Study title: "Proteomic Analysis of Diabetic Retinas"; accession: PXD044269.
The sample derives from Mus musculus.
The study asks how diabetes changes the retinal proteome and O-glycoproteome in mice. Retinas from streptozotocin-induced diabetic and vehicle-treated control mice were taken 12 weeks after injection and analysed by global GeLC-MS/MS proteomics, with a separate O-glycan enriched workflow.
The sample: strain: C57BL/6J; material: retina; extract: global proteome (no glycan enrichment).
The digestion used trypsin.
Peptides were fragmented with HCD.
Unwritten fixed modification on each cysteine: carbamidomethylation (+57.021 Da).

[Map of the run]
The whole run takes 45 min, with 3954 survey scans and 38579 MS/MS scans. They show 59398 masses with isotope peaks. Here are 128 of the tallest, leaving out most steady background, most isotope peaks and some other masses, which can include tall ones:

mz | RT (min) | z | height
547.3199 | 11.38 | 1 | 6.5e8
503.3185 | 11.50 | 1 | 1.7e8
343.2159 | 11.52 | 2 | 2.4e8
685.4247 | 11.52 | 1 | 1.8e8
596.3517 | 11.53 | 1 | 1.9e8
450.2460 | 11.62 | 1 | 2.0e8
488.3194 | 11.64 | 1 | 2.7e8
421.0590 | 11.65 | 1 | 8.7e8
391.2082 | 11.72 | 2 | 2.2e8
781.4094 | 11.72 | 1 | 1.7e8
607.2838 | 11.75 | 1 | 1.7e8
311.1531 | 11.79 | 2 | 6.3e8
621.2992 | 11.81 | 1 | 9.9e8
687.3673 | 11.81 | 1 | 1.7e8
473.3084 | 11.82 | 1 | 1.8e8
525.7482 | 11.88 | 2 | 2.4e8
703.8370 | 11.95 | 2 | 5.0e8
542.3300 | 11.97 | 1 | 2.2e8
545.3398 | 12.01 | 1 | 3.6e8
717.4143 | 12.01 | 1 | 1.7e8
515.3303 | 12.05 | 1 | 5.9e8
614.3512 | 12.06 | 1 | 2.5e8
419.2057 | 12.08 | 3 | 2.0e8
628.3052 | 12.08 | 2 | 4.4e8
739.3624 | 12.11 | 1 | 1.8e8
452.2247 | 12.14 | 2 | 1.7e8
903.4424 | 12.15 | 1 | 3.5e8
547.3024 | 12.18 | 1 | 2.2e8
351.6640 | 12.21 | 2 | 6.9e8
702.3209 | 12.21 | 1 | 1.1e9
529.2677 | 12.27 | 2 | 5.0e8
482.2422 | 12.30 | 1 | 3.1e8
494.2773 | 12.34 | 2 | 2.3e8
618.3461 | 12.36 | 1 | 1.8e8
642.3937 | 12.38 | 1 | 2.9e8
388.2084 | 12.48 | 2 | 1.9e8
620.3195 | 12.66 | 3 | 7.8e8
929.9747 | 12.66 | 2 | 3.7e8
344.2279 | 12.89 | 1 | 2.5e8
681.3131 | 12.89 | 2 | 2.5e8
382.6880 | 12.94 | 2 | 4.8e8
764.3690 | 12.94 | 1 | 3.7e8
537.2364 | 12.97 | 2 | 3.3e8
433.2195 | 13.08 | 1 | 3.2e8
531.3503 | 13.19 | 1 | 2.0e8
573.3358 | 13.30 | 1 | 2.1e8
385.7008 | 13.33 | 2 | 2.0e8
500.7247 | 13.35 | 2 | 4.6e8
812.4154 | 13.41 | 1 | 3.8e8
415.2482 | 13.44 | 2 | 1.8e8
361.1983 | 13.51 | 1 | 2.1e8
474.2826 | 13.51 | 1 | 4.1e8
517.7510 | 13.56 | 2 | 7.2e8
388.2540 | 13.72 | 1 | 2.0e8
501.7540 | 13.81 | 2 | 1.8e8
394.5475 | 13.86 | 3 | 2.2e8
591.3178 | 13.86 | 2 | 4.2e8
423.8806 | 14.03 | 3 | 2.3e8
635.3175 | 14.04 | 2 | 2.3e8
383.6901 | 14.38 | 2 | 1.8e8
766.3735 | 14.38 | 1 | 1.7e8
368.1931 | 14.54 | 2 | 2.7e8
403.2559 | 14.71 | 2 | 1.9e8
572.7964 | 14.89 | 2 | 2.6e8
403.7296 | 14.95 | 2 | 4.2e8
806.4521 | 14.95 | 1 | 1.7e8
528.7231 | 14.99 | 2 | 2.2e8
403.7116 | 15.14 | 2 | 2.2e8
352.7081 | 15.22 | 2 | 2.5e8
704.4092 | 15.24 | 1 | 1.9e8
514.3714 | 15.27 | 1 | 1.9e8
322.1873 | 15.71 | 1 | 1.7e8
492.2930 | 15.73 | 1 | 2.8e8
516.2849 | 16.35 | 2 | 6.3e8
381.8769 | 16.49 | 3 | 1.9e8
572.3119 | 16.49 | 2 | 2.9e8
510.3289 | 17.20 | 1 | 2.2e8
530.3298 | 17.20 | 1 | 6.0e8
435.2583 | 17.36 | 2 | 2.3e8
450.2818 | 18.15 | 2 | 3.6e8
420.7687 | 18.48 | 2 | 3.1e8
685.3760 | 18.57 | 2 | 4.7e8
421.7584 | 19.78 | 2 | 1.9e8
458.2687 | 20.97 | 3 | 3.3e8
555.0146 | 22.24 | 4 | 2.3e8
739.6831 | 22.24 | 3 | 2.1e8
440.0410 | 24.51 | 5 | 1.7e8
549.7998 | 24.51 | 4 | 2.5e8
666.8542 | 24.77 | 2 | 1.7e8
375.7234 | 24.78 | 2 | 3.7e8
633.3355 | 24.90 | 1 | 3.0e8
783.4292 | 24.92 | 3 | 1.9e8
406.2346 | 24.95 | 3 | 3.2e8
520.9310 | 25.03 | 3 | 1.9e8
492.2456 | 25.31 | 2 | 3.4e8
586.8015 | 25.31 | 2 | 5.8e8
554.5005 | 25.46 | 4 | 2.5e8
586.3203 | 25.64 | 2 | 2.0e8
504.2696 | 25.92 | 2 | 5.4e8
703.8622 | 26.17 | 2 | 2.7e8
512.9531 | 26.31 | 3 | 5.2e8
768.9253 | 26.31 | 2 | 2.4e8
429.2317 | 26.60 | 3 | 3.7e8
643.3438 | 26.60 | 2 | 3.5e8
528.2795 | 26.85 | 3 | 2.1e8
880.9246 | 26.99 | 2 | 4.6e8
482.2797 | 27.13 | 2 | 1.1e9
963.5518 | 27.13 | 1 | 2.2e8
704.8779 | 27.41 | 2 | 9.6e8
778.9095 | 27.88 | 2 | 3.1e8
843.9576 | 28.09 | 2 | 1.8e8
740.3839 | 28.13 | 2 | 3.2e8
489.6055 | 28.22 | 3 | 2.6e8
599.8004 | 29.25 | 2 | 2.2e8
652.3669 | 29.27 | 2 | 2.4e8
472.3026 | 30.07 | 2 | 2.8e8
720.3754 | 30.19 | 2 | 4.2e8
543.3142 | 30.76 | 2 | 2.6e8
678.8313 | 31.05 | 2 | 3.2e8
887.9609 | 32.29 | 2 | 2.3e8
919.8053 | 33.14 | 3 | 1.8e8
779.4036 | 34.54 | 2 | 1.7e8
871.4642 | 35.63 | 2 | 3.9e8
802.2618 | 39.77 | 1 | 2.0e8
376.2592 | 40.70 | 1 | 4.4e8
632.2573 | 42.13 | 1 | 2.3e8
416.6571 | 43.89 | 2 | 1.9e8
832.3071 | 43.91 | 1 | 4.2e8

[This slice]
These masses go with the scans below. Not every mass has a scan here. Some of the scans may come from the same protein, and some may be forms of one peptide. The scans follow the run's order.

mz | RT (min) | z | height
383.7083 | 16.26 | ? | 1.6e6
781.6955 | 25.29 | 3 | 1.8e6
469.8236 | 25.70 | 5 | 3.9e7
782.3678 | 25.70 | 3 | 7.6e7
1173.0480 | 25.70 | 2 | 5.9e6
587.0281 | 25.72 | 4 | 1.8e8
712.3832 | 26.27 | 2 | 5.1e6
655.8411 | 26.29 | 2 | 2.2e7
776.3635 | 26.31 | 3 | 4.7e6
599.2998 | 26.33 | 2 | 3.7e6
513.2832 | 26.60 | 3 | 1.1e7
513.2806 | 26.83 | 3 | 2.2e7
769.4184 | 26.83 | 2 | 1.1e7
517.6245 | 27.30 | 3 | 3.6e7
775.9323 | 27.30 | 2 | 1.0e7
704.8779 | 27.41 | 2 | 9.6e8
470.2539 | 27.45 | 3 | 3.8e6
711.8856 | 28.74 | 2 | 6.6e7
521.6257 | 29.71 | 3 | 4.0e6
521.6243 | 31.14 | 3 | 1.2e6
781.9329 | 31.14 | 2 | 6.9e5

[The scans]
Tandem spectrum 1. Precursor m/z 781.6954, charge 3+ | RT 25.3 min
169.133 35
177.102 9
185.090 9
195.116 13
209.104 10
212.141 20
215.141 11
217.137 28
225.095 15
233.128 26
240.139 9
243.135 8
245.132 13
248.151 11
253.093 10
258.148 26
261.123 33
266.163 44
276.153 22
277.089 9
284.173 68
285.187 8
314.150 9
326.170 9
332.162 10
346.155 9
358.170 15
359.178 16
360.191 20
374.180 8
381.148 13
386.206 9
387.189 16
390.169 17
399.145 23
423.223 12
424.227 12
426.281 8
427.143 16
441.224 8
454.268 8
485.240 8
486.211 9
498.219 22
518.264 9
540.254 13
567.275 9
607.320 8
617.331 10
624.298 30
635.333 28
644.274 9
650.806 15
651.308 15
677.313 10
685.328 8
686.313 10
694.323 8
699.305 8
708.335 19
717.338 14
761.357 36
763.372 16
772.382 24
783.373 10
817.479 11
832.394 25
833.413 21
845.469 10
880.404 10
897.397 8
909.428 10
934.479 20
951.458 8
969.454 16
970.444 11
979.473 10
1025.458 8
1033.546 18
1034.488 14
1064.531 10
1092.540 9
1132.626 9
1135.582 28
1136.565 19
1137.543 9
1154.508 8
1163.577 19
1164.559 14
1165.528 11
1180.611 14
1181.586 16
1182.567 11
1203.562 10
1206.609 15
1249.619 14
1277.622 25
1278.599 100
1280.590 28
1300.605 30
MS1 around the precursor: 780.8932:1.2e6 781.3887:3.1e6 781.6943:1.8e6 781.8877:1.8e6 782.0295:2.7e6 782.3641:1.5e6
Top candidate: KM(+15.99)EIVDD(-18.01)DVPSFHAHGYQEK
Confidence: 30%
Also possible: KM(+15.99)EIVD(-18.01)DDVPSFHAHGYQEK - 30%; KM(+15.99)EIVDDD(-18.01)VPSFHAHGYQEK - 30%
What each peak is for the first candidate:
* 761.357 = y6
* 624.298 = y5
* 1300.605 = y11
* 258.148 = y2-H2O
* 832.394 = y7
* 276.153 = y2
* 212.141 = b2-CH4SO
* 390.169 = int(M(+15.99)EI)
* 969.454 = y8
* 427.143 = int(VDD(-18.01)D)
* 387.189 = y3-NH3
* 358.170 = b6-NH3²⁺
* 651.308 = y11²⁺+i
* 650.806 = y11²⁺
* 540.254 = int(PSFHA)
* 970.444 = b17²⁺
* 677.313 = int(PSFHAH)
* 332.162 = int(PSF)
* 979.473 = b9-CH4SO
* 880.404 = b8-CH4SO
* 617.331 = b5
* 1203.562 = y10
* 567.275 = y4
* 386.206 = y3-H2O
* 518.264 = b4
* 314.150 = int(PSF-H2O)
* 486.211 = int(HGYQ)
* 1025.458 = b9-H2O
* 454.268 = b4-CH4SO

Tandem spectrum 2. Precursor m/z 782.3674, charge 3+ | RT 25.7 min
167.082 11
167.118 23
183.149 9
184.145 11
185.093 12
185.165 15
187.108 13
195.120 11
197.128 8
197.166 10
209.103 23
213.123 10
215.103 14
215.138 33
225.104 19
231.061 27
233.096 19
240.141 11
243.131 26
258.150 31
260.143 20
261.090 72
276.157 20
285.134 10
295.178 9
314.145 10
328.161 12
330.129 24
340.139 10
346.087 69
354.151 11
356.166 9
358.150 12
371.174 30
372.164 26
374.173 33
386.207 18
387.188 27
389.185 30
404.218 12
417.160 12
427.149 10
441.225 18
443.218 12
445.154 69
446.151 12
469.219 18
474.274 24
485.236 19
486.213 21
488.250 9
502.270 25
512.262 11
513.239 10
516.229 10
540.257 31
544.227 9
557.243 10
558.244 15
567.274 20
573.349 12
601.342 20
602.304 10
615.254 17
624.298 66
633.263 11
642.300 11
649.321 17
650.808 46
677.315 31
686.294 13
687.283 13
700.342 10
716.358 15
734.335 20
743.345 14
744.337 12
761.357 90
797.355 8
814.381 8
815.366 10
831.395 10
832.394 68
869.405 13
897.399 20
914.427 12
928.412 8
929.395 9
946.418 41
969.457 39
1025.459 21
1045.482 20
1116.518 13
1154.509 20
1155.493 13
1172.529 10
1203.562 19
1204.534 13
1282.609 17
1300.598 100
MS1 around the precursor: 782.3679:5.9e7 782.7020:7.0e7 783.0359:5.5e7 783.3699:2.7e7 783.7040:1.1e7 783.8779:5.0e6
Top candidate: KMEIVDDDVPSFHAHGYQEK
Confidence: 99%
Also possible: none
What each peak is:
* 1300.598 = y11
* 761.357 = y6
* 261.090 = int(ME)
* 346.087 = int(DDD)
* 445.154 = int(VDDD)
* 832.394 = y7
* 624.298 = y5
* 650.808 = y11²⁺
* 946.418 = b8
* 969.457 = y8
* 374.173 = int(MEI)
* 540.257 = int(PSFHA)
* 677.315 = int(PSFHAH)
* 389.185 = b3
* 371.174 = b3-H2O
* 387.188 = y3-NH3
* 231.061 = int(DD)
* 372.164 = b3-NH3
* 502.270 = b4
* 330.129 = int(VDD)
* 474.274 = a4
* 209.103 = int(HA)
* 486.213 = int(HGYQ)
* 276.157 = y2
* 1045.482 = b9
* 601.342 = b5
* 567.274 = y4
* 260.143 = b2
* 485.236 = y8²⁺
* 233.096 = int(ME-CO)
* 1203.562 = y10
* 469.219 = int(PSFH)
* 386.207 = y3-H2O
* 1282.609 = y11-H2O
* 716.358 = b6
* 743.345 = y6-H2O
* 215.103 = int(VD)
* 1116.518 = y9
* 187.108 = int(VD-CO)
* 744.337 = y6-NH3
* 358.150 = int(HGY)
* 185.093 = int(PS)
* 404.218 = y3
* 642.300 = y11-NH3²⁺
* 167.082 = int(PS-H2O)
* 831.395 = b7
* 815.366 = y14²⁺
* 285.134 = int(FH)
* 700.342 = y12²⁺
* 929.395 = b8-NH3
* 356.166 = int(MEI-H2O)
* 197.128 = int(VP)
* 928.412 = b8-H2O
* 814.381 = b7-NH3

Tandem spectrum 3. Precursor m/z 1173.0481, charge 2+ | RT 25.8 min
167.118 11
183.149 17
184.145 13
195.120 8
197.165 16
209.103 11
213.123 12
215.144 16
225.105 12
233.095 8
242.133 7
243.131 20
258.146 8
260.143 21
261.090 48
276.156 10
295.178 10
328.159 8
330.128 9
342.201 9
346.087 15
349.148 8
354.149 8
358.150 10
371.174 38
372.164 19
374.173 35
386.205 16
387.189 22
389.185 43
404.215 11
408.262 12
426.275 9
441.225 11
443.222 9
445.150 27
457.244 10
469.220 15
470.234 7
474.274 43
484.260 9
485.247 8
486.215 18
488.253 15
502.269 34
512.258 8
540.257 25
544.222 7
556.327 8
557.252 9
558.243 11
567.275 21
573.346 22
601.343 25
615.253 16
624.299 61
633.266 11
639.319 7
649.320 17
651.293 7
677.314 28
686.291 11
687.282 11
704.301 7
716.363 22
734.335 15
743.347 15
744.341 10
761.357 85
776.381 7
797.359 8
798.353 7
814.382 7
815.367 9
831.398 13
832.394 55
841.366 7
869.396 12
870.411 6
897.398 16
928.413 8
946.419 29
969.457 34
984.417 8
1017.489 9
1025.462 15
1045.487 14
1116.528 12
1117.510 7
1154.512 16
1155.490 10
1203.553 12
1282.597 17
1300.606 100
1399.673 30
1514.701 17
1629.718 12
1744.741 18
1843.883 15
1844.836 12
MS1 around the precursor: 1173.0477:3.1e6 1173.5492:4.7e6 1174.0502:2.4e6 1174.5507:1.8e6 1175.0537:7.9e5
The same neutral mass as scan 2, in a different charge state and at about the same time. Recurring here: that scan's y5, y6, y7, y8, y9, y10, y11 and y14²⁺.
Top candidate: KMEIVDDDVPSFHAHGYQEK
Confidence: 99%
Also possible: none
What each peak is:
* 1300.606 = y11
* 761.357 = y6
* 624.299 = y5
* 832.394 = y7
* 261.090 = int(ME)
* 389.185 = b3
* 474.274 = a4
* 371.174 = b3-H2O
* 374.173 = int(MEI)
* 969.457 = y8
* 502.269 = b4
* 1399.673 = y12
* 946.419 = b8
* 677.314 = int(PSFHAH)
* 601.343 = b5
* 540.257 = int(PSFHA)
* 716.363 = b6
* 573.346 = a5
* 387.189 = y3-NH3
* 260.143 = b2
* 567.275 = y4
* 372.164 = int(SFH)
* 1744.741 = y15
* 1282.597 = y11-H2O
* 1514.701 = y13
* 386.205 = y3-H2O
* 346.087 = int(DDD)
* 743.347 = y6-H2O
* 469.220 = int(PSFH)
* 1045.487 = b9
* 831.398 = b7
* 1629.718 = y14
* 1116.528 = y9
* 1203.553 = y10
* 209.103 = int(HA)
* 404.215 = y3
* 358.150 = int(HGY)
* 276.156 = y2
* 330.128 = int(VDD)
* 342.201 = int(EIV)
* 484.260 = b4-H2O
* 1017.489 = a9
* 815.367 = y14²⁺
* 233.095 = int(ME-CO)
* 258.146 = y2-H2O
* 485.247 = b4-NH3
* 928.413 = b8-H2O
* 349.148 = int(GYQ)
* 242.133 = b2-H2O
* 814.382 = y7-H2O

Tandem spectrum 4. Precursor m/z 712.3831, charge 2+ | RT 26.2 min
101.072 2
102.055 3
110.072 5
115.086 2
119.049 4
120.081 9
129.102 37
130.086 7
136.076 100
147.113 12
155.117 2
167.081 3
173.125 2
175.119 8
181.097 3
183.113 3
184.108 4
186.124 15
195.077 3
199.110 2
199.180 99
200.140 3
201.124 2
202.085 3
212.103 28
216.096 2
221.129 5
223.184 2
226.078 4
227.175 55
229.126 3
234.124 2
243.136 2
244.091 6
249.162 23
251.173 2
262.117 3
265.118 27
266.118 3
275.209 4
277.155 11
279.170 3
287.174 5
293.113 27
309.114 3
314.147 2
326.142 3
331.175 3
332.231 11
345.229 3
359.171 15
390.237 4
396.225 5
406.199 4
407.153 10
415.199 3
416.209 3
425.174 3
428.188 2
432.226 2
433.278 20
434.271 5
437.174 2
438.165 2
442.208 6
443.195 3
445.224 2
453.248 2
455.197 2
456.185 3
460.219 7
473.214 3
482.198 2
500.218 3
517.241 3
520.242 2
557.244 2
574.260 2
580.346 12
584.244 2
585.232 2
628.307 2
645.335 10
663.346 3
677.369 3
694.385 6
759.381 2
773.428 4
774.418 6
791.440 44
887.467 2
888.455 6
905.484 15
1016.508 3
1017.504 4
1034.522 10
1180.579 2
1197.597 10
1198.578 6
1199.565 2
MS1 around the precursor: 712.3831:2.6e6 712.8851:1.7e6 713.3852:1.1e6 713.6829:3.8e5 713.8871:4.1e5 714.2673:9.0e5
Top candidate: ILYENPNFTGKK
Confidence: 99%
Also possible: none
What each peak is:
* 136.076 = imm Y
* 199.180 = a2
* 227.175 = b2
* 791.440 = y7
* 129.102 = y1-H2O
* 212.103 = int(NP)
* 293.113 = int(YE)
* 265.118 = int(YE-CO)
* 249.162 = int(LY-CO)
* 433.278 = y4
* 905.484 = y8
* 186.124 = int(GK)
* 359.171 = int(PNF)
* 147.113 = y1
* 580.346 = y5
* 277.155 = int(LY)
* 332.231 = y3
* 1197.597 = y10
* 1034.522 = y9
* 645.335 = int(PNFTGK)
* 120.081 = imm F
* 460.219 = int(PNFT)
* 130.086 = y1-NH3
* 244.091 = int(EN)
* 694.385 = y6
* 888.455 = y8-NH3
* 774.418 = y7-NH3
* 287.174 = int(TGK)
* 396.225 = y7²⁺
* 275.209 = y2
* 406.199 = int(LYE)
* 184.108 = int(NP-CO)
* 773.428 = y7-H2O
* 390.237 = b3
* 1017.504 = y9-NH3
* 473.214 = int(NPNF)
* 1016.508 = y9-H2O
* 517.241 = int(PNFTG)
* 262.117 = int(NF)
* 677.369 = y6-NH3
* 102.055 = imm E
* 887.467 = y8-H2O
* 520.242 = int(LYEN)
* 234.124 = int(NF-CO)
* 216.096 = int(EN-CO)
* 1180.579 = y10-NH3
* 453.248 = y8²⁺

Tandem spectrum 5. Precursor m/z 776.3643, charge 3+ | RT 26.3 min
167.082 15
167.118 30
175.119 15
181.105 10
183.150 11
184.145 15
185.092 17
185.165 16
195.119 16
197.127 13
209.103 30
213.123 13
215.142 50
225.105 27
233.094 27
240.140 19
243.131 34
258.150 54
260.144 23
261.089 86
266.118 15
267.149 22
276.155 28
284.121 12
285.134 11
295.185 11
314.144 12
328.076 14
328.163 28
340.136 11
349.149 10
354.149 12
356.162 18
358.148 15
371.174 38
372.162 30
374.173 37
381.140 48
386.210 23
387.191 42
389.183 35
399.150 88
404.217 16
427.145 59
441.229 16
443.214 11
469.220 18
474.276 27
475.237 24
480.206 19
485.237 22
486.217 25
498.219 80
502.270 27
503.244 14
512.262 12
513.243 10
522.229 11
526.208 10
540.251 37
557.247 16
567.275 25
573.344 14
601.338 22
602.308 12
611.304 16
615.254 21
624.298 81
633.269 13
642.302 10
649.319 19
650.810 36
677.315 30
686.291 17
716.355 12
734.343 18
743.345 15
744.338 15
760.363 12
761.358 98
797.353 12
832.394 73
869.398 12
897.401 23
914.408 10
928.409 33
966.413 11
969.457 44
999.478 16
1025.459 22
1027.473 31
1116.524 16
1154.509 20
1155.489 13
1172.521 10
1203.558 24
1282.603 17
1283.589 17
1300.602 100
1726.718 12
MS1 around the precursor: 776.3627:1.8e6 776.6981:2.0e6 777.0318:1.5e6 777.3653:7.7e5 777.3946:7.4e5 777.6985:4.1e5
Top candidate: KMEIVDD(-18.01)DVPSFHAHGYQEK
Confidence: 40%
Also possible: KMEIVDDD(-18.01)VPSFHAHGYQEK - 40%; KMEIVD(-18.01)DDVPSFHAHGYQEK - 10%
What each peak is for the first candidate:
* 1300.602 = y11
* 761.358 = y6
* 261.089 = int(ME)
* 624.298 = y5
* 832.394 = y7
* 427.145 = int(VDD(-18.01)D)
* 258.150 = y2-H2O
* 969.457 = y8
* 387.191 = y3-NH3
* 371.174 = b3-H2O
* 374.173 = int(MEI)
* 650.810 = y11²⁺
* 389.183 = b3
* 928.409 = b8
* 1027.473 = b9
* 677.315 = int(PSFHAH)
* 209.103 = int(HA)
* 372.162 = b3-NH3
* 276.155 = y2
* 474.276 = a4
* 502.270 = b4
* 233.094 = int(ME-CO)
* 567.275 = y4
* 1203.558 = y10
* 260.144 = b2
* 386.210 = y3-H2O
* 1025.459 = y18-H2O²⁺
* 601.338 = b5
* 485.237 = y8²⁺
* 469.220 = int(PSFH)
* 356.162 = int(MEI-H2O)
* 1282.603 = y11-H2O
* 1283.589 = y11-NH3
* 185.092 = int(PS)
* 999.478 = a9
* 404.217 = y3
* 1116.524 = y9
* 744.338 = y6-NH3
* 167.082 = int(PS-H2O)
* 743.345 = y6-H2O
* 328.076 = int(DD(-18.01)D)
* 573.344 = a5
* 197.127 = int(VP)
* 797.353 = y14-H2O²⁺
* 1726.718 = y15
* 716.355 = b6
* 285.134 = int(FH)
* 349.149 = int(GYQ)
* 642.302 = y11-NH3²⁺

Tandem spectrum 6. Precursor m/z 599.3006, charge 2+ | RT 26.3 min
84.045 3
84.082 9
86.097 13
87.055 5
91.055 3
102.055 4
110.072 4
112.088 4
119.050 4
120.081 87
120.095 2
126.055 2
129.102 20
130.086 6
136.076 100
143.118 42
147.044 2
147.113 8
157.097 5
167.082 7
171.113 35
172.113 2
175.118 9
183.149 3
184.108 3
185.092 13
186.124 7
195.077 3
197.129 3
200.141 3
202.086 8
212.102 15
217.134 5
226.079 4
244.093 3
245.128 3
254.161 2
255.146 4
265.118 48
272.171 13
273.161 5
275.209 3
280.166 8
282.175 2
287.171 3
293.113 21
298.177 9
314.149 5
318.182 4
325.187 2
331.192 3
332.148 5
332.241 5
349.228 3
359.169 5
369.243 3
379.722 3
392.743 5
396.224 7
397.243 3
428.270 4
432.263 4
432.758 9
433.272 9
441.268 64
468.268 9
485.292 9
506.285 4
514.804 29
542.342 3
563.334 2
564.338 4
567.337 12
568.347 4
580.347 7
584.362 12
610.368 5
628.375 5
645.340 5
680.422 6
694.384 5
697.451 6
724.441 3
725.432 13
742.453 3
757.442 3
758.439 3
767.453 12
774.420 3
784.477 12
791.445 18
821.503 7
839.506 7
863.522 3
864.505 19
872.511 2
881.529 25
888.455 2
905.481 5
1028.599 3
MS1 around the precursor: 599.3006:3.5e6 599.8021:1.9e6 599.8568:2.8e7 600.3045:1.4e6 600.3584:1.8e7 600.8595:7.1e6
Relative to scan 4, this peptide measures about 226.16 Da lighter. Recurring here: scan 4's y1, y2, y4, y5, y6, y7, y7²⁺ and y8.
Top candidate: YENPNFTGKK
Confidence: 90%
Also possible: none
What each peak is:
* 136.076 = imm Y
* 120.081 = imm F
* 265.118 = a2
* 293.113 = b2
* 129.102 = y1-H2O
* 791.445 = y7
* 433.272 = y4
* 84.082 = imm K-NH3
* 147.113 = y1
* 396.224 = y7²⁺
* 580.347 = y5
* 130.086 = y1-NH3
* 359.169 = int(PNF)
* 905.481 = y8
* 694.384 = y6
* 87.055 = imm N
* 102.055 = imm E
* 287.171 = int(TGK)
* 84.045 = imm E-H2O
* 275.209 = y2
* 774.420 = y7-NH3
* 888.455 = y8-NH3

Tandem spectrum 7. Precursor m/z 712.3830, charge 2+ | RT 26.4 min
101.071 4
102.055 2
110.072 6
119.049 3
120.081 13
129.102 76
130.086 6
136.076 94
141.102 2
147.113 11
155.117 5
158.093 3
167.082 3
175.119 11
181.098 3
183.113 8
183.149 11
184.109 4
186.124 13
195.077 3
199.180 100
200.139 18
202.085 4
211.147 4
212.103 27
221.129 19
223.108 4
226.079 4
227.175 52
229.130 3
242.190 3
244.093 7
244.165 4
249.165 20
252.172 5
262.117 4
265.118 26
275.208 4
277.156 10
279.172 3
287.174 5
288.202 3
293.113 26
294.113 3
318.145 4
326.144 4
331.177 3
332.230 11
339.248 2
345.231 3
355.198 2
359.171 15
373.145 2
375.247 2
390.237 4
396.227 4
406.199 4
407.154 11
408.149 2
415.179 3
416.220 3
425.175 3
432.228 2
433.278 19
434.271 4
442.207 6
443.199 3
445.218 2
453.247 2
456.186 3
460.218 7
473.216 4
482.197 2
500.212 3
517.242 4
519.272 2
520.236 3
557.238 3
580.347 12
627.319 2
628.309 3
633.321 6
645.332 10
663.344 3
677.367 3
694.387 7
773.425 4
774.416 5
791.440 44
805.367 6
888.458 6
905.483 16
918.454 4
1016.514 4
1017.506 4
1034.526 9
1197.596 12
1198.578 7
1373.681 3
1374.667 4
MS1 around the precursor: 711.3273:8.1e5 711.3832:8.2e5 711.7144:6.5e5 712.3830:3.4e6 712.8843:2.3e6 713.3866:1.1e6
Same precursor as scan 4 and at about the same time. The peaks in common include that scan's y5, y6, y7, y7²⁺, y8, y8²⁺, y9 and y10.
Top candidate: ILYENPNFTGKK
Confidence: 99%
Also possible: none
What each peak is:
* 199.180 = a2
* 136.076 = imm Y
* 129.102 = y1-H2O
* 227.175 = b2
* 791.440 = y7
* 212.103 = int(NP)
* 265.118 = int(YE-CO)
* 293.113 = int(YE)
* 433.278 = y4
* 905.483 = y8
* 359.171 = int(PNF)
* 120.081 = imm F
* 186.124 = int(GK)
* 580.347 = y5
* 1197.596 = y10
* 332.230 = y3
* 147.113 = y1
* 407.154 = int(YEN)
* 277.156 = int(LY)
* 645.332 = int(PNFTGK)
* 1034.526 = y9
* 460.218 = int(PNFT)
* 244.093 = int(EN)
* 694.387 = y6
* 633.321 = b5
* 130.086 = y1-NH3
* 888.458 = y8-NH3
* 774.416 = y7-NH3
* 287.174 = int(TGK)
* 773.425 = y7-H2O
* 275.208 = y2
* 396.227 = y7²⁺
* 184.109 = int(NP-CO)
* 1017.506 = y9-NH3
* 390.237 = b3
* 406.199 = int(LYE)
* 1016.514 = y9-H2O
* 326.144 = int(NPN)
* 517.242 = int(PNFTG)
* 473.216 = int(NPNF)
* 262.117 = int(NF)
* 520.236 = int(LYEN)
* 677.367 = y6-NH3
* 453.247 = y8²⁺
* 102.055 = imm E
* 519.272 = b4

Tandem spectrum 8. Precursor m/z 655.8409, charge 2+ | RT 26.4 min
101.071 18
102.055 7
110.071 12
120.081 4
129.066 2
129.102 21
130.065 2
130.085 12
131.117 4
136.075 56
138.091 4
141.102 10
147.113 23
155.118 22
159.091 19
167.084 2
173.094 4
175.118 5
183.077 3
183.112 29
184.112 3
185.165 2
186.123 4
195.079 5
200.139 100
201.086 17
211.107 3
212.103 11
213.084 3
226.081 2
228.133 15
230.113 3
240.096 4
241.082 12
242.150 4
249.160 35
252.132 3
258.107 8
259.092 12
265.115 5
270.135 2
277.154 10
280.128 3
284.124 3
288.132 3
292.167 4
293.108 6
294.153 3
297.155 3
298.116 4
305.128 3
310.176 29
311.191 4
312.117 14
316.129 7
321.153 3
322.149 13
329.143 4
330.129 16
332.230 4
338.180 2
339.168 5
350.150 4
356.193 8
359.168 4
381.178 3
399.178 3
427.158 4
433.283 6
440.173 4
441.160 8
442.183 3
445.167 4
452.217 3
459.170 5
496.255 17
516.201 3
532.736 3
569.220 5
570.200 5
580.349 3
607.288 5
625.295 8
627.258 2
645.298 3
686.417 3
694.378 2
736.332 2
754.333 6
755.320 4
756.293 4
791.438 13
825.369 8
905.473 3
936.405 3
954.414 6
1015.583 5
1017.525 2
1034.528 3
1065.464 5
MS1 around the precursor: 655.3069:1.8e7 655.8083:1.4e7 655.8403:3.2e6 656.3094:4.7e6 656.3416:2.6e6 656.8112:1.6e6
Compared with scan 6, the neutral mass is about 113.08 Da heavier. The peaks in common include that scan's y1, y4, y5, y6, y7 and y8.
Top candidate: LYENPNFTGKK
Confidence: 95%
Also possible: none
What each peak is:
* 136.075 = imm Y
* 249.160 = a2
* 147.113 = y1
* 129.102 = y1-H2O
* 791.438 = y7
* 130.085 = y1-NH3
* 277.154 = b2
* 102.055 = imm E
* 433.283 = y4
* 359.168 = int(PNF)
* 120.081 = imm F
* 332.230 = y3
* 905.473 = y8
* 580.349 = y5
* 1034.528 = y9
* 694.378 = y6

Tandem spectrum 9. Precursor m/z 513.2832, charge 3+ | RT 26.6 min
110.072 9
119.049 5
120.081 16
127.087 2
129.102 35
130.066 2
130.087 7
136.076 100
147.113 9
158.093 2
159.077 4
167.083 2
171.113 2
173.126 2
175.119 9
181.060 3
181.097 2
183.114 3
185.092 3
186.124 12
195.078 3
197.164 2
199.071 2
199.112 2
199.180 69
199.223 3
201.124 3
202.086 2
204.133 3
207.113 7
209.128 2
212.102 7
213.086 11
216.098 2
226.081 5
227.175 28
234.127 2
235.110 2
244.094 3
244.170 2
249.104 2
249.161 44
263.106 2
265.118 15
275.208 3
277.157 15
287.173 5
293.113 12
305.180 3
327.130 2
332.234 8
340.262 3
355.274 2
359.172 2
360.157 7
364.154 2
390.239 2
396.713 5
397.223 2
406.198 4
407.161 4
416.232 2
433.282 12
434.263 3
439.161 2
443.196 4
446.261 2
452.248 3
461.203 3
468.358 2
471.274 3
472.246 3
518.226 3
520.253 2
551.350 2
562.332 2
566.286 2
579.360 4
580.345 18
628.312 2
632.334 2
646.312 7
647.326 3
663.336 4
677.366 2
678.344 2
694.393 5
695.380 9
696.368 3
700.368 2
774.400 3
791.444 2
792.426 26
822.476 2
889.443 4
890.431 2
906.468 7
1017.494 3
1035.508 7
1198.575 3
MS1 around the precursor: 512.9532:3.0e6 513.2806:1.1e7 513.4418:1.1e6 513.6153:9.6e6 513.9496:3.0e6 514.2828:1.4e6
Compared with scan 4, this peptide measures about 114.08 Da heavier. Recurring here: scan 4's b2, y1, y2, y3, y4 and y5.
Top candidate: IILYENPN(+0.98)FTGKK
Confidence: 90%
Also possible: none
What each peak is:
* 136.076 = imm Y
* 199.180 = a2
* 249.161 = int(LY-CO)
* 129.102 = y1-H2O
* 227.175 = b2
* 792.426 = y7
* 580.345 = y5
* 120.081 = imm F
* 277.157 = int(LY)
* 265.118 = int(YE-CO)
* 433.282 = y4
* 293.113 = int(YE)
* 186.124 = int(GK)
* 213.086 = int(PN(+0.98))
* 695.380 = y6
* 147.113 = y1
* 332.234 = y3
* 212.102 = int(NP)
* 130.087 = y1-NH3
* 906.468 = y8
* 1035.508 = y9
* 360.157 = int(PN(+0.98)F)
* 396.713 = y7²⁺
* 287.173 = int(TGK)
* 226.081 = int(EN-H2O)
* 889.443 = y8-NH3
* 406.198 = int(LYE)
* 159.077 = int(TG)
* 1017.494 = y9-H2O
* 244.094 = int(EN)
* 275.208 = y2
* 461.203 = int(PN(+0.98)FT)
* 340.262 = b3
* 185.092 = int(PN(+0.98)-CO)
* 696.368 = b12²⁺
* 518.226 = int(PN(+0.98)FTG)
* 1198.575 = y10
* 647.326 = y11-H2O²⁺
* 235.110 = int(N(+0.98)F-CO)
* 677.366 = y6-H2O
* 216.098 = int(EN-CO)
* 327.130 = int(NPN(+0.98))
* 562.332 = y5-H2O
* 263.106 = int(N(+0.98)F)
* 390.239 = int(ILY)
* 678.344 = y6-NH3

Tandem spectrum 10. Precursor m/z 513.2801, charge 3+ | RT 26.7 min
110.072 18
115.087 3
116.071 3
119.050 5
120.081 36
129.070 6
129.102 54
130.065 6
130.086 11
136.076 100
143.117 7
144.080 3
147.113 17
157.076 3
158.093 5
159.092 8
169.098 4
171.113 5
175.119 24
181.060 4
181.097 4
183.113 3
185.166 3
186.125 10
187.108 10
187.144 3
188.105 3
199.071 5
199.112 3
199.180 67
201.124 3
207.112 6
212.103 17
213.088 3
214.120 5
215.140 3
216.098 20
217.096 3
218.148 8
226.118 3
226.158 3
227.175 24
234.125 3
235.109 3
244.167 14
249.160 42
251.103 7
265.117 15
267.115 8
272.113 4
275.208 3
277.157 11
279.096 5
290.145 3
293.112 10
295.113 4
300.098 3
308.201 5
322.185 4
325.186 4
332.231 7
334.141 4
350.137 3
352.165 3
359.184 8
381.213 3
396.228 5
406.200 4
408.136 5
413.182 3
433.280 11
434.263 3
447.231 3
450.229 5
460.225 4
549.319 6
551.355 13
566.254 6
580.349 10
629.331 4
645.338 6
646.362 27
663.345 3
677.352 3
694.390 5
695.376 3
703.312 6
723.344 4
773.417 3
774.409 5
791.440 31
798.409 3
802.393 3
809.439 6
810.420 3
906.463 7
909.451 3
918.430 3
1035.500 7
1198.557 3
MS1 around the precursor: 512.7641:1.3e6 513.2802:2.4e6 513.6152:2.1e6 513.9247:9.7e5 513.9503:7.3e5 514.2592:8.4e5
Same precursor as scan 9 and at about the same time. A modification may sit on another residue here, which would move the fragments between the two sites. Shared peaks include scan 9's y1, y2, y3, y4, y5, y8, y9 and y10.
Top candidate: IILYEN(+0.98)PNFTGKK
Confidence: 99%
Also possible: none
What each peak is:
* 136.076 = imm Y
* 199.180 = a2
* 129.102 = y1-H2O
* 120.081 = imm F
* 791.440 = y7
* 227.175 = b2
* 147.113 = y1
* 433.280 = y4
* 130.086 = y1-NH3
* 580.349 = y5
* 906.463 = y8
* 332.231 = y3
* 1035.500 = y9
* 645.338 = int(PNFTGK)
* 396.228 = y7²⁺
* 694.390 = y6
* 774.409 = y7-NH3
* 406.200 = int(LYE)
* 773.417 = y7-H2O
* 1198.557 = y10
* 275.208 = y2
* 677.352 = y6-NH3

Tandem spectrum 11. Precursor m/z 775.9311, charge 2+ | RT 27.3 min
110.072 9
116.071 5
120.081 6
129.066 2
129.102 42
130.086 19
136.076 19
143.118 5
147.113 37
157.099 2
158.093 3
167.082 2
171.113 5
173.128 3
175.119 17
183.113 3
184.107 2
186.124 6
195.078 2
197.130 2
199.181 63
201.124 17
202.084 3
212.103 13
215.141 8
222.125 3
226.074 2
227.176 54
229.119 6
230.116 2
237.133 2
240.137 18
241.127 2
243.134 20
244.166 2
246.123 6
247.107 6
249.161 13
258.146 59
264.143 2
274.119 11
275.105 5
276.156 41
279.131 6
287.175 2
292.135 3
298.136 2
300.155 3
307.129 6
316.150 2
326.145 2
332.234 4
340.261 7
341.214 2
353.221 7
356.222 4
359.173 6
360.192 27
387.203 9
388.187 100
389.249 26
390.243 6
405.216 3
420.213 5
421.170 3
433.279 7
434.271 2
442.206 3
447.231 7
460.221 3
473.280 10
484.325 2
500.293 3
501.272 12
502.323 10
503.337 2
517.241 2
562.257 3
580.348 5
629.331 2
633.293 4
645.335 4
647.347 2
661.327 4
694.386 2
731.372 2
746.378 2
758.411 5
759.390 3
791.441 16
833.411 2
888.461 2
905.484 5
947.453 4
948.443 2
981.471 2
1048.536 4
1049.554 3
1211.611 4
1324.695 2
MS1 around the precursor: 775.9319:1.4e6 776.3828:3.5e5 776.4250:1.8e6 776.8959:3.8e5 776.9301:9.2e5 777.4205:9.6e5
Relative to scan 9, the neutral mass is about 13.02 Da heavier. The peaks in common include scan 9's b2, b3, y1, y3, y4 and y5. Shifted by that mass: scan 9's y9 to 1048.536, y10 to 1211.611.
Top candidate: IILYE(+14.02)NPNFTGKK
Confidence: 90%
Also possible: none
What each peak is:
* 199.181 = a2
* 227.176 = b2
* 129.102 = y1-H2O
* 147.113 = y1
* 136.076 = imm Y
* 130.086 = y1-NH3
* 791.441 = y7
* 433.279 = y4
* 340.261 = b3
* 359.173 = int(PNF)
* 390.243 = int(ILY)
* 120.081 = imm F
* 905.484 = y8
* 580.348 = y5
* 420.213 = int(LYE(+14.02))
* 1048.536 = y9
* 645.335 = int(PNFTGK)
* 332.234 = y3
* 1211.611 = y10
* 460.221 = int(PNFT)
* 421.170 = int(YE(+14.02)N)
* 517.241 = int(PNFTG)
* 888.461 = y8-NH3
* 1324.695 = y11
* 326.145 = int(NPN)
* 694.386 = y6

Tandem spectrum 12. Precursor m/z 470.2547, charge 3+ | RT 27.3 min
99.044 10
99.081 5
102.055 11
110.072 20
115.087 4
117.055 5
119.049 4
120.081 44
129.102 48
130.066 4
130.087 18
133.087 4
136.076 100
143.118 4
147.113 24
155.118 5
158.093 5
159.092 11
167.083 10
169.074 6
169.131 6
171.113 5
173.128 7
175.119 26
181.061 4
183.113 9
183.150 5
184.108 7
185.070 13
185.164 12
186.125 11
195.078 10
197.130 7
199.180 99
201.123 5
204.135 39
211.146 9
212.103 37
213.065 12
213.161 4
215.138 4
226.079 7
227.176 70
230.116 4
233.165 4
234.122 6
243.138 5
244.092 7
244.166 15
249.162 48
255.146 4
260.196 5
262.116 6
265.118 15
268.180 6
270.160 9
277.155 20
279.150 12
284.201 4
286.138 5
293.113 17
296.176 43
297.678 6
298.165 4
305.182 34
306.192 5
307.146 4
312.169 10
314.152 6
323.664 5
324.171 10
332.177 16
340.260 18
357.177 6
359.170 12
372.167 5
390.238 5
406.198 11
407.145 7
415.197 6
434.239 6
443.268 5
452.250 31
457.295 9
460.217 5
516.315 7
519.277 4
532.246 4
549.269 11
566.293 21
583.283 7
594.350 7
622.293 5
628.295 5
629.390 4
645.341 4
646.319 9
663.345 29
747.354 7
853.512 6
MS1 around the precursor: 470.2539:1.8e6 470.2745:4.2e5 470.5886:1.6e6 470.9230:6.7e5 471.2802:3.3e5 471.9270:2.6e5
Compared with scan 9, this peptide measures about 129.09 Da lighter. The peaks in common include scan 9's b2, b3 and y1. Shifted by that mass, divided by the ion's charge: scan 9's y6 to 566.293 (y5 here), y7 to 663.345 (y6 here), y7²⁺ to 332.177 (y6²⁺ here).
Top candidate: IILYENPNFTGK
Confidence: 99%
Also possible: none
What each peak is:
* 136.076 = imm Y
* 199.180 = a2
* 227.176 = b2
* 249.162 = int(LY-CO)
* 129.102 = y1-H2O
* 120.081 = imm F
* 204.135 = y2
* 212.103 = int(NP)
* 305.182 = y3
* 452.250 = y4
* 663.345 = y6
* 147.113 = y1
* 566.293 = y5
* 277.155 = int(LY)
* 130.087 = y1-NH3
* 340.260 = b3
* 293.113 = int(YE)
* 332.177 = y6²⁺
* 265.118 = int(YE-CO)
* 359.170 = int(PNF)
* 406.198 = int(LYE)
* 102.055 = imm E
* 549.269 = y5-NH3
* 186.125 = y2-H2O
* 646.319 = y6-NH3
* 583.283 = y10-NH3²⁺
* 184.108 = int(NP-CO)
* 244.092 = int(EN)
* 434.239 = y4-H2O
* 460.217 = int(PNFT)
* 390.238 = int(ILY)
* 323.664 = y6-NH3²⁺
* 645.341 = y6-H2O

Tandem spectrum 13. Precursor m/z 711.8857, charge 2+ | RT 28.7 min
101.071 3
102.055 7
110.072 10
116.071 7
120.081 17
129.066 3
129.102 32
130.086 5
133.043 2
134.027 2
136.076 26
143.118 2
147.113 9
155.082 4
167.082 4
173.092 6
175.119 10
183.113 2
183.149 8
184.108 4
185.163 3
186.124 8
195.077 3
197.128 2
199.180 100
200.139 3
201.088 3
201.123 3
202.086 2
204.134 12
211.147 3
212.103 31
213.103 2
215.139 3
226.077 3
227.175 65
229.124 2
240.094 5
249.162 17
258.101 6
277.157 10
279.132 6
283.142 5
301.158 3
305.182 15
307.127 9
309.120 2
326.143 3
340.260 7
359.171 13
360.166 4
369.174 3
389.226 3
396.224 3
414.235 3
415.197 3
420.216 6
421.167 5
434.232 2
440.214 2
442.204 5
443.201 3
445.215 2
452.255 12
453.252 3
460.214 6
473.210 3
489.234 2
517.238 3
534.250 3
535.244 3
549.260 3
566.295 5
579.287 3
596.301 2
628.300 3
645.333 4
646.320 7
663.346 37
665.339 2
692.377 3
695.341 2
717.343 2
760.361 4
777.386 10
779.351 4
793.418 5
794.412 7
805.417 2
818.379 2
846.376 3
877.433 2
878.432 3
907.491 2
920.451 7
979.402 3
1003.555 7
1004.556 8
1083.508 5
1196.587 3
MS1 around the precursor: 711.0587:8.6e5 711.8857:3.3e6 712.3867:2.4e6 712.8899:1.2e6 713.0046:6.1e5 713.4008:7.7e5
Compared with scan 12, the neutral mass is about 14.01 Da heavier. Shared peaks include scan 12's b2, b3, y1, y2, y3, y4, y5 and y6.
Top candidate: IILYE(+14.02)NPNFTGK
Confidence: 90%
Also possible: none
What each peak is:
* 199.180 = a2
* 227.175 = b2
* 663.346 = y6
* 129.102 = y1-H2O
* 212.103 = int(NP)
* 136.076 = imm Y
* 249.162 = int(LY-CO)
* 120.081 = imm F
* 305.182 = y3
* 359.171 = int(PNF)
* 452.255 = y4
* 204.134 = y2
* 277.157 = int(LY)
* 777.386 = y7
* 147.113 = y1
* 307.127 = int(YE(+14.02))
* 186.124 = y2-H2O
* 920.451 = y8
* 340.260 = b3
* 646.320 = y6-NH3
* 420.216 = int(LYE(+14.02))
* 279.132 = int(YE(+14.02)-CO)
* 1083.508 = y9
* 566.295 = y5
* 130.086 = y1-NH3
* 645.333 = y6-H2O
* 184.108 = int(NP-CO)
* 760.361 = y7-NH3
* 517.238 = int(PNFTG)
* 326.143 = int(NPN)
* 549.260 = y5-NH3
* 1196.587 = y10

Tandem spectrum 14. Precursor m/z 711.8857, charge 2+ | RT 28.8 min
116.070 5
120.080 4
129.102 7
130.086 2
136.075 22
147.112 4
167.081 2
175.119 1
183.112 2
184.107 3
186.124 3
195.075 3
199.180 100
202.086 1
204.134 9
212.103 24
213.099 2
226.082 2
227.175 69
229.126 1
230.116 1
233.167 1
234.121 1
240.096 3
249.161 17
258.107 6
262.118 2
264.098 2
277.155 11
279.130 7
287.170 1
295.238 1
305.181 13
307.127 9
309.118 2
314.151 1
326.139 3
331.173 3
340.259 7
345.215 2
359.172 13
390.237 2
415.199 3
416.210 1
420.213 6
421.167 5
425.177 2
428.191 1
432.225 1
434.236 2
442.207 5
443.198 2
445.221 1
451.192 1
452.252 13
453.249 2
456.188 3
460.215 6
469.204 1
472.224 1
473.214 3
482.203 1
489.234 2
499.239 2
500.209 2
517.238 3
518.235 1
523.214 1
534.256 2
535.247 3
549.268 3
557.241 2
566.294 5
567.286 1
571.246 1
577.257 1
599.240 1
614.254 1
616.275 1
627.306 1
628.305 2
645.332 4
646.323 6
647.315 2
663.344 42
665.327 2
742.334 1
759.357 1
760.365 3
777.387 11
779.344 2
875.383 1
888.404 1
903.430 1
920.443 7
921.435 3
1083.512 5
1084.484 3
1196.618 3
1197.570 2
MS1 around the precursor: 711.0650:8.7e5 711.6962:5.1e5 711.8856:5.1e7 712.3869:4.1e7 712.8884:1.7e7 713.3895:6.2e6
Same precursor as scan 13 and at about the same time. Shared peaks include that scan's y2, y3, y4, y5, y6, y7, y8 and y9.
Top candidate: IILYE(+14.02)NPNFTGK
Confidence: 90%
Also possible: none
What each peak is:
* 199.180 = a2
* 227.175 = b2
* 663.344 = y6
* 212.103 = int(NP)
* 136.075 = imm Y
* 249.161 = int(LY-CO)
* 359.172 = int(PNF)
* 305.181 = y3
* 452.252 = y4
* 277.155 = int(LY)
* 777.387 = y7
* 204.134 = y2
* 307.127 = int(YE(+14.02))
* 340.259 = b3
* 129.102 = y1-H2O
* 920.443 = y8
* 646.323 = y6-NH3
* 420.213 = int(LYE(+14.02))
* 460.215 = int(PNFT)
* 258.107 = int(E(+14.02)N)
* 566.294 = y5
* 1083.512 = y9
* 120.080 = imm F
* 645.332 = y6-H2O
* 147.112 = y1
* 760.365 = y7-NH3
* 473.214 = int(NPNF)
* 517.238 = int(PNFTG)
* 240.096 = int(E(+14.02)N-H2O)
* 184.107 = int(NP-CO)
* 186.124 = y2-H2O
* 549.268 = y5-NH3
* 434.236 = y4-H2O
* 390.237 = int(ILY)
* 534.256 = int(LYE(+14.02)N)
* 130.086 = y1-NH3
* 262.118 = int(NF)
* 234.121 = int(NF-CO)
* 903.430 = y8-NH3
* 469.204 = int(E(+14.02)NPN)
* 287.170 = y3-H2O

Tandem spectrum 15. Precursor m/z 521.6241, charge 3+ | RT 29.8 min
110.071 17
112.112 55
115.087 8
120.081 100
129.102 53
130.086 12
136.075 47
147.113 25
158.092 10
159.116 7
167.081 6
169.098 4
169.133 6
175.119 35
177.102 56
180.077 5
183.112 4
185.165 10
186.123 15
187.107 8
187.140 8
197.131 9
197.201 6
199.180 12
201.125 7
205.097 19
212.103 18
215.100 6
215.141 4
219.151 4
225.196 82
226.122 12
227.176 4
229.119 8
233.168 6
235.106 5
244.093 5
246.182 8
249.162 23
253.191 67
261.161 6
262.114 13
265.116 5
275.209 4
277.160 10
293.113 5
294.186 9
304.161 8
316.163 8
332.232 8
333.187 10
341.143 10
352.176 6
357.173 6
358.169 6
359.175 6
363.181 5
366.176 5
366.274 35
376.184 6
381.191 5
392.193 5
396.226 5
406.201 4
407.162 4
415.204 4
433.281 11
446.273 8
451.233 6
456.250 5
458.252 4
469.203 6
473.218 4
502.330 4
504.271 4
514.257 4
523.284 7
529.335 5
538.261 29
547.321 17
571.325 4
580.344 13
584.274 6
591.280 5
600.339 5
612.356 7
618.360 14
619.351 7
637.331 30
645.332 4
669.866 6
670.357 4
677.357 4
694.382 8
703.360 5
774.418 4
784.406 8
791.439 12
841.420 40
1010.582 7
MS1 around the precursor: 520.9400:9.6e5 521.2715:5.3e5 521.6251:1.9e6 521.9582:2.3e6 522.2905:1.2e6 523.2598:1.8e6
Relative to scan 11, this peptide measures about 12.00 Da heavier. The peaks in common include scan 11's y1, y3, y4, y5, y6 and y7.
Top candidate: (+26.02)-IILYENPNFTGKK
Confidence: 85%
Also possible: none
What each peak is:
* 120.081 = imm F
* 225.196 = a2
* 253.191 = b2
* 112.112 = a1
* 129.102 = y1-H2O
* 136.075 = imm Y
* 366.274 = b3
* 147.113 = y1
* 580.344 = y5
* 130.086 = y1-NH3
* 791.439 = y7
* 433.281 = y4
* 341.143 = int(ENP)
* 694.382 = y6
* 332.232 = y3
* 529.335 = b4
* 396.226 = y7²⁺
* 677.357 = y6-NH3
* 275.209 = y2
* 645.332 = int(PNFTGK)
* 774.418 = y7-NH3
* 473.218 = int(NPNF)

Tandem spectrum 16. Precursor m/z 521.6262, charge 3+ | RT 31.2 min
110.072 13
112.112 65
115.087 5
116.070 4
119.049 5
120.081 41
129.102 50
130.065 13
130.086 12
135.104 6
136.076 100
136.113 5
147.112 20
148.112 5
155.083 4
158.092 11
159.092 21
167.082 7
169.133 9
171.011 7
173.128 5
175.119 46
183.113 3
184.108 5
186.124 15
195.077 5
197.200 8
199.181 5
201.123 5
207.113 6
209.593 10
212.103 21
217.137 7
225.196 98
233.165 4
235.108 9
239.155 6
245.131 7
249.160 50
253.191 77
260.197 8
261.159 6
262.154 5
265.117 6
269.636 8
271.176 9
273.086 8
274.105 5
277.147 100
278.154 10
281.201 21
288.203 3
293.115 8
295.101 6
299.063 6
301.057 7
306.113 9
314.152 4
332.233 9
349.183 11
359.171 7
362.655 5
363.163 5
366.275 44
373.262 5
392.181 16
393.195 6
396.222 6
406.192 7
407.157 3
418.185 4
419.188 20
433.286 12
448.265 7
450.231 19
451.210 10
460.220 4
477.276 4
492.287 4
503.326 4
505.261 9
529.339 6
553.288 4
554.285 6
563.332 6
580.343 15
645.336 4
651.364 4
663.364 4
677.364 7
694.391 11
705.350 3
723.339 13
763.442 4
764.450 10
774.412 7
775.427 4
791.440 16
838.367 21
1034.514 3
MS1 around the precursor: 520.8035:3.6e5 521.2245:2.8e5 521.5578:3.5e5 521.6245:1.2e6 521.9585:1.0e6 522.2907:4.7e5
Same precursor as scan 15. Shared peaks include that scan's b3, b4, y1, y3, y5, y6, y7 and y7²⁺.
Top candidate: (+26.02)-IILYENPNFTGKK
Confidence: 90%
Also possible: none
What each peak is:
* 136.076 = imm Y
* 225.196 = a2
* 253.191 = b2
* 112.112 = a1
* 129.102 = y1-H2O
* 366.275 = b3
* 120.081 = imm F
* 147.112 = y1
* 791.440 = y7
* 580.343 = y5
* 130.086 = y1-NH3
* 694.391 = y6
* 332.233 = y3
* 774.412 = y7-NH3
* 677.364 = y6-NH3
* 359.171 = int(PNF)
* 396.222 = y7²⁺
* 529.339 = b4
* 363.163 = int(NFT)
* 460.220 = int(PNFT)
* 645.336 = int(PNFTGK)
* 407.157 = int(YEN)
* 1034.514 = y9

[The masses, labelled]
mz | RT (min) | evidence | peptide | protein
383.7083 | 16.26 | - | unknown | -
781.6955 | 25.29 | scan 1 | KM(+15.99)EIVDD(-18.01)DVPSFHAHGYQEK (site uncertain) | Crybb2
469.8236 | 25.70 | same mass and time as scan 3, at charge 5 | KMEIVDDDVPSFHAHGYQEK | Crybb2
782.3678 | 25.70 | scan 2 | KMEIVDDDVPSFHAHGYQEK | Crybb2
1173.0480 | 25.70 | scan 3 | KMEIVDDDVPSFHAHGYQEK | Crybb2
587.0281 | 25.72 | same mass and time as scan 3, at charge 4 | KMEIVDDDVPSFHAHGYQEK | Crybb2
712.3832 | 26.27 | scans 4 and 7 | ILYENPNFTGKK | Crybb2
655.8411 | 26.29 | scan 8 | LYENPNFTGKK | Crybb2
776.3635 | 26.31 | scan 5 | KMEIVDD(-18.01)DVPSFHAHGYQEK (site uncertain) | Crybb2
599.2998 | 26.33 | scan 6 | YENPNFTGKK | Crybb2
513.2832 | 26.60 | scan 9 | IILYENPN(+0.98)FTGKK | Crybb2
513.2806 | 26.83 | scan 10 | IILYEN(+0.98)PNFTGKK | Crybb2
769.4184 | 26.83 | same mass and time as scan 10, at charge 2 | IILYEN(+0.98)PNFTGKK | Crybb2
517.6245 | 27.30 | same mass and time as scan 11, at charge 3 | IILYE(+14.02)NPNFTGKK | Crybb2
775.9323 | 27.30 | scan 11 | IILYE(+14.02)NPNFTGKK | Crybb2
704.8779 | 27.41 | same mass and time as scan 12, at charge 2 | IILYENPNFTGK | Crybb2
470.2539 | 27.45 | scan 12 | IILYENPNFTGK | Crybb2
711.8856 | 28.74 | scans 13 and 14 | IILYE(+14.02)NPNFTGK | Crybb2
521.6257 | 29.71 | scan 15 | (+26.02)-IILYENPNFTGKK | Crybb2
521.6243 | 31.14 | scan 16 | (+26.02)-IILYENPNFTGKK | Crybb2
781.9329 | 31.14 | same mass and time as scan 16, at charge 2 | (+26.02)-IILYENPNFTGKK | Crybb2

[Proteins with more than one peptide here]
- Scans 1, 2, 3, 4, 5, 6, 7, 8, 9, 10, 11, 12, 13, 14, 15 and 16: 6 peptides of Beta-crystallin B2 (Crybb2, P62696). These scans cover residues 109-140 of its 205 residues.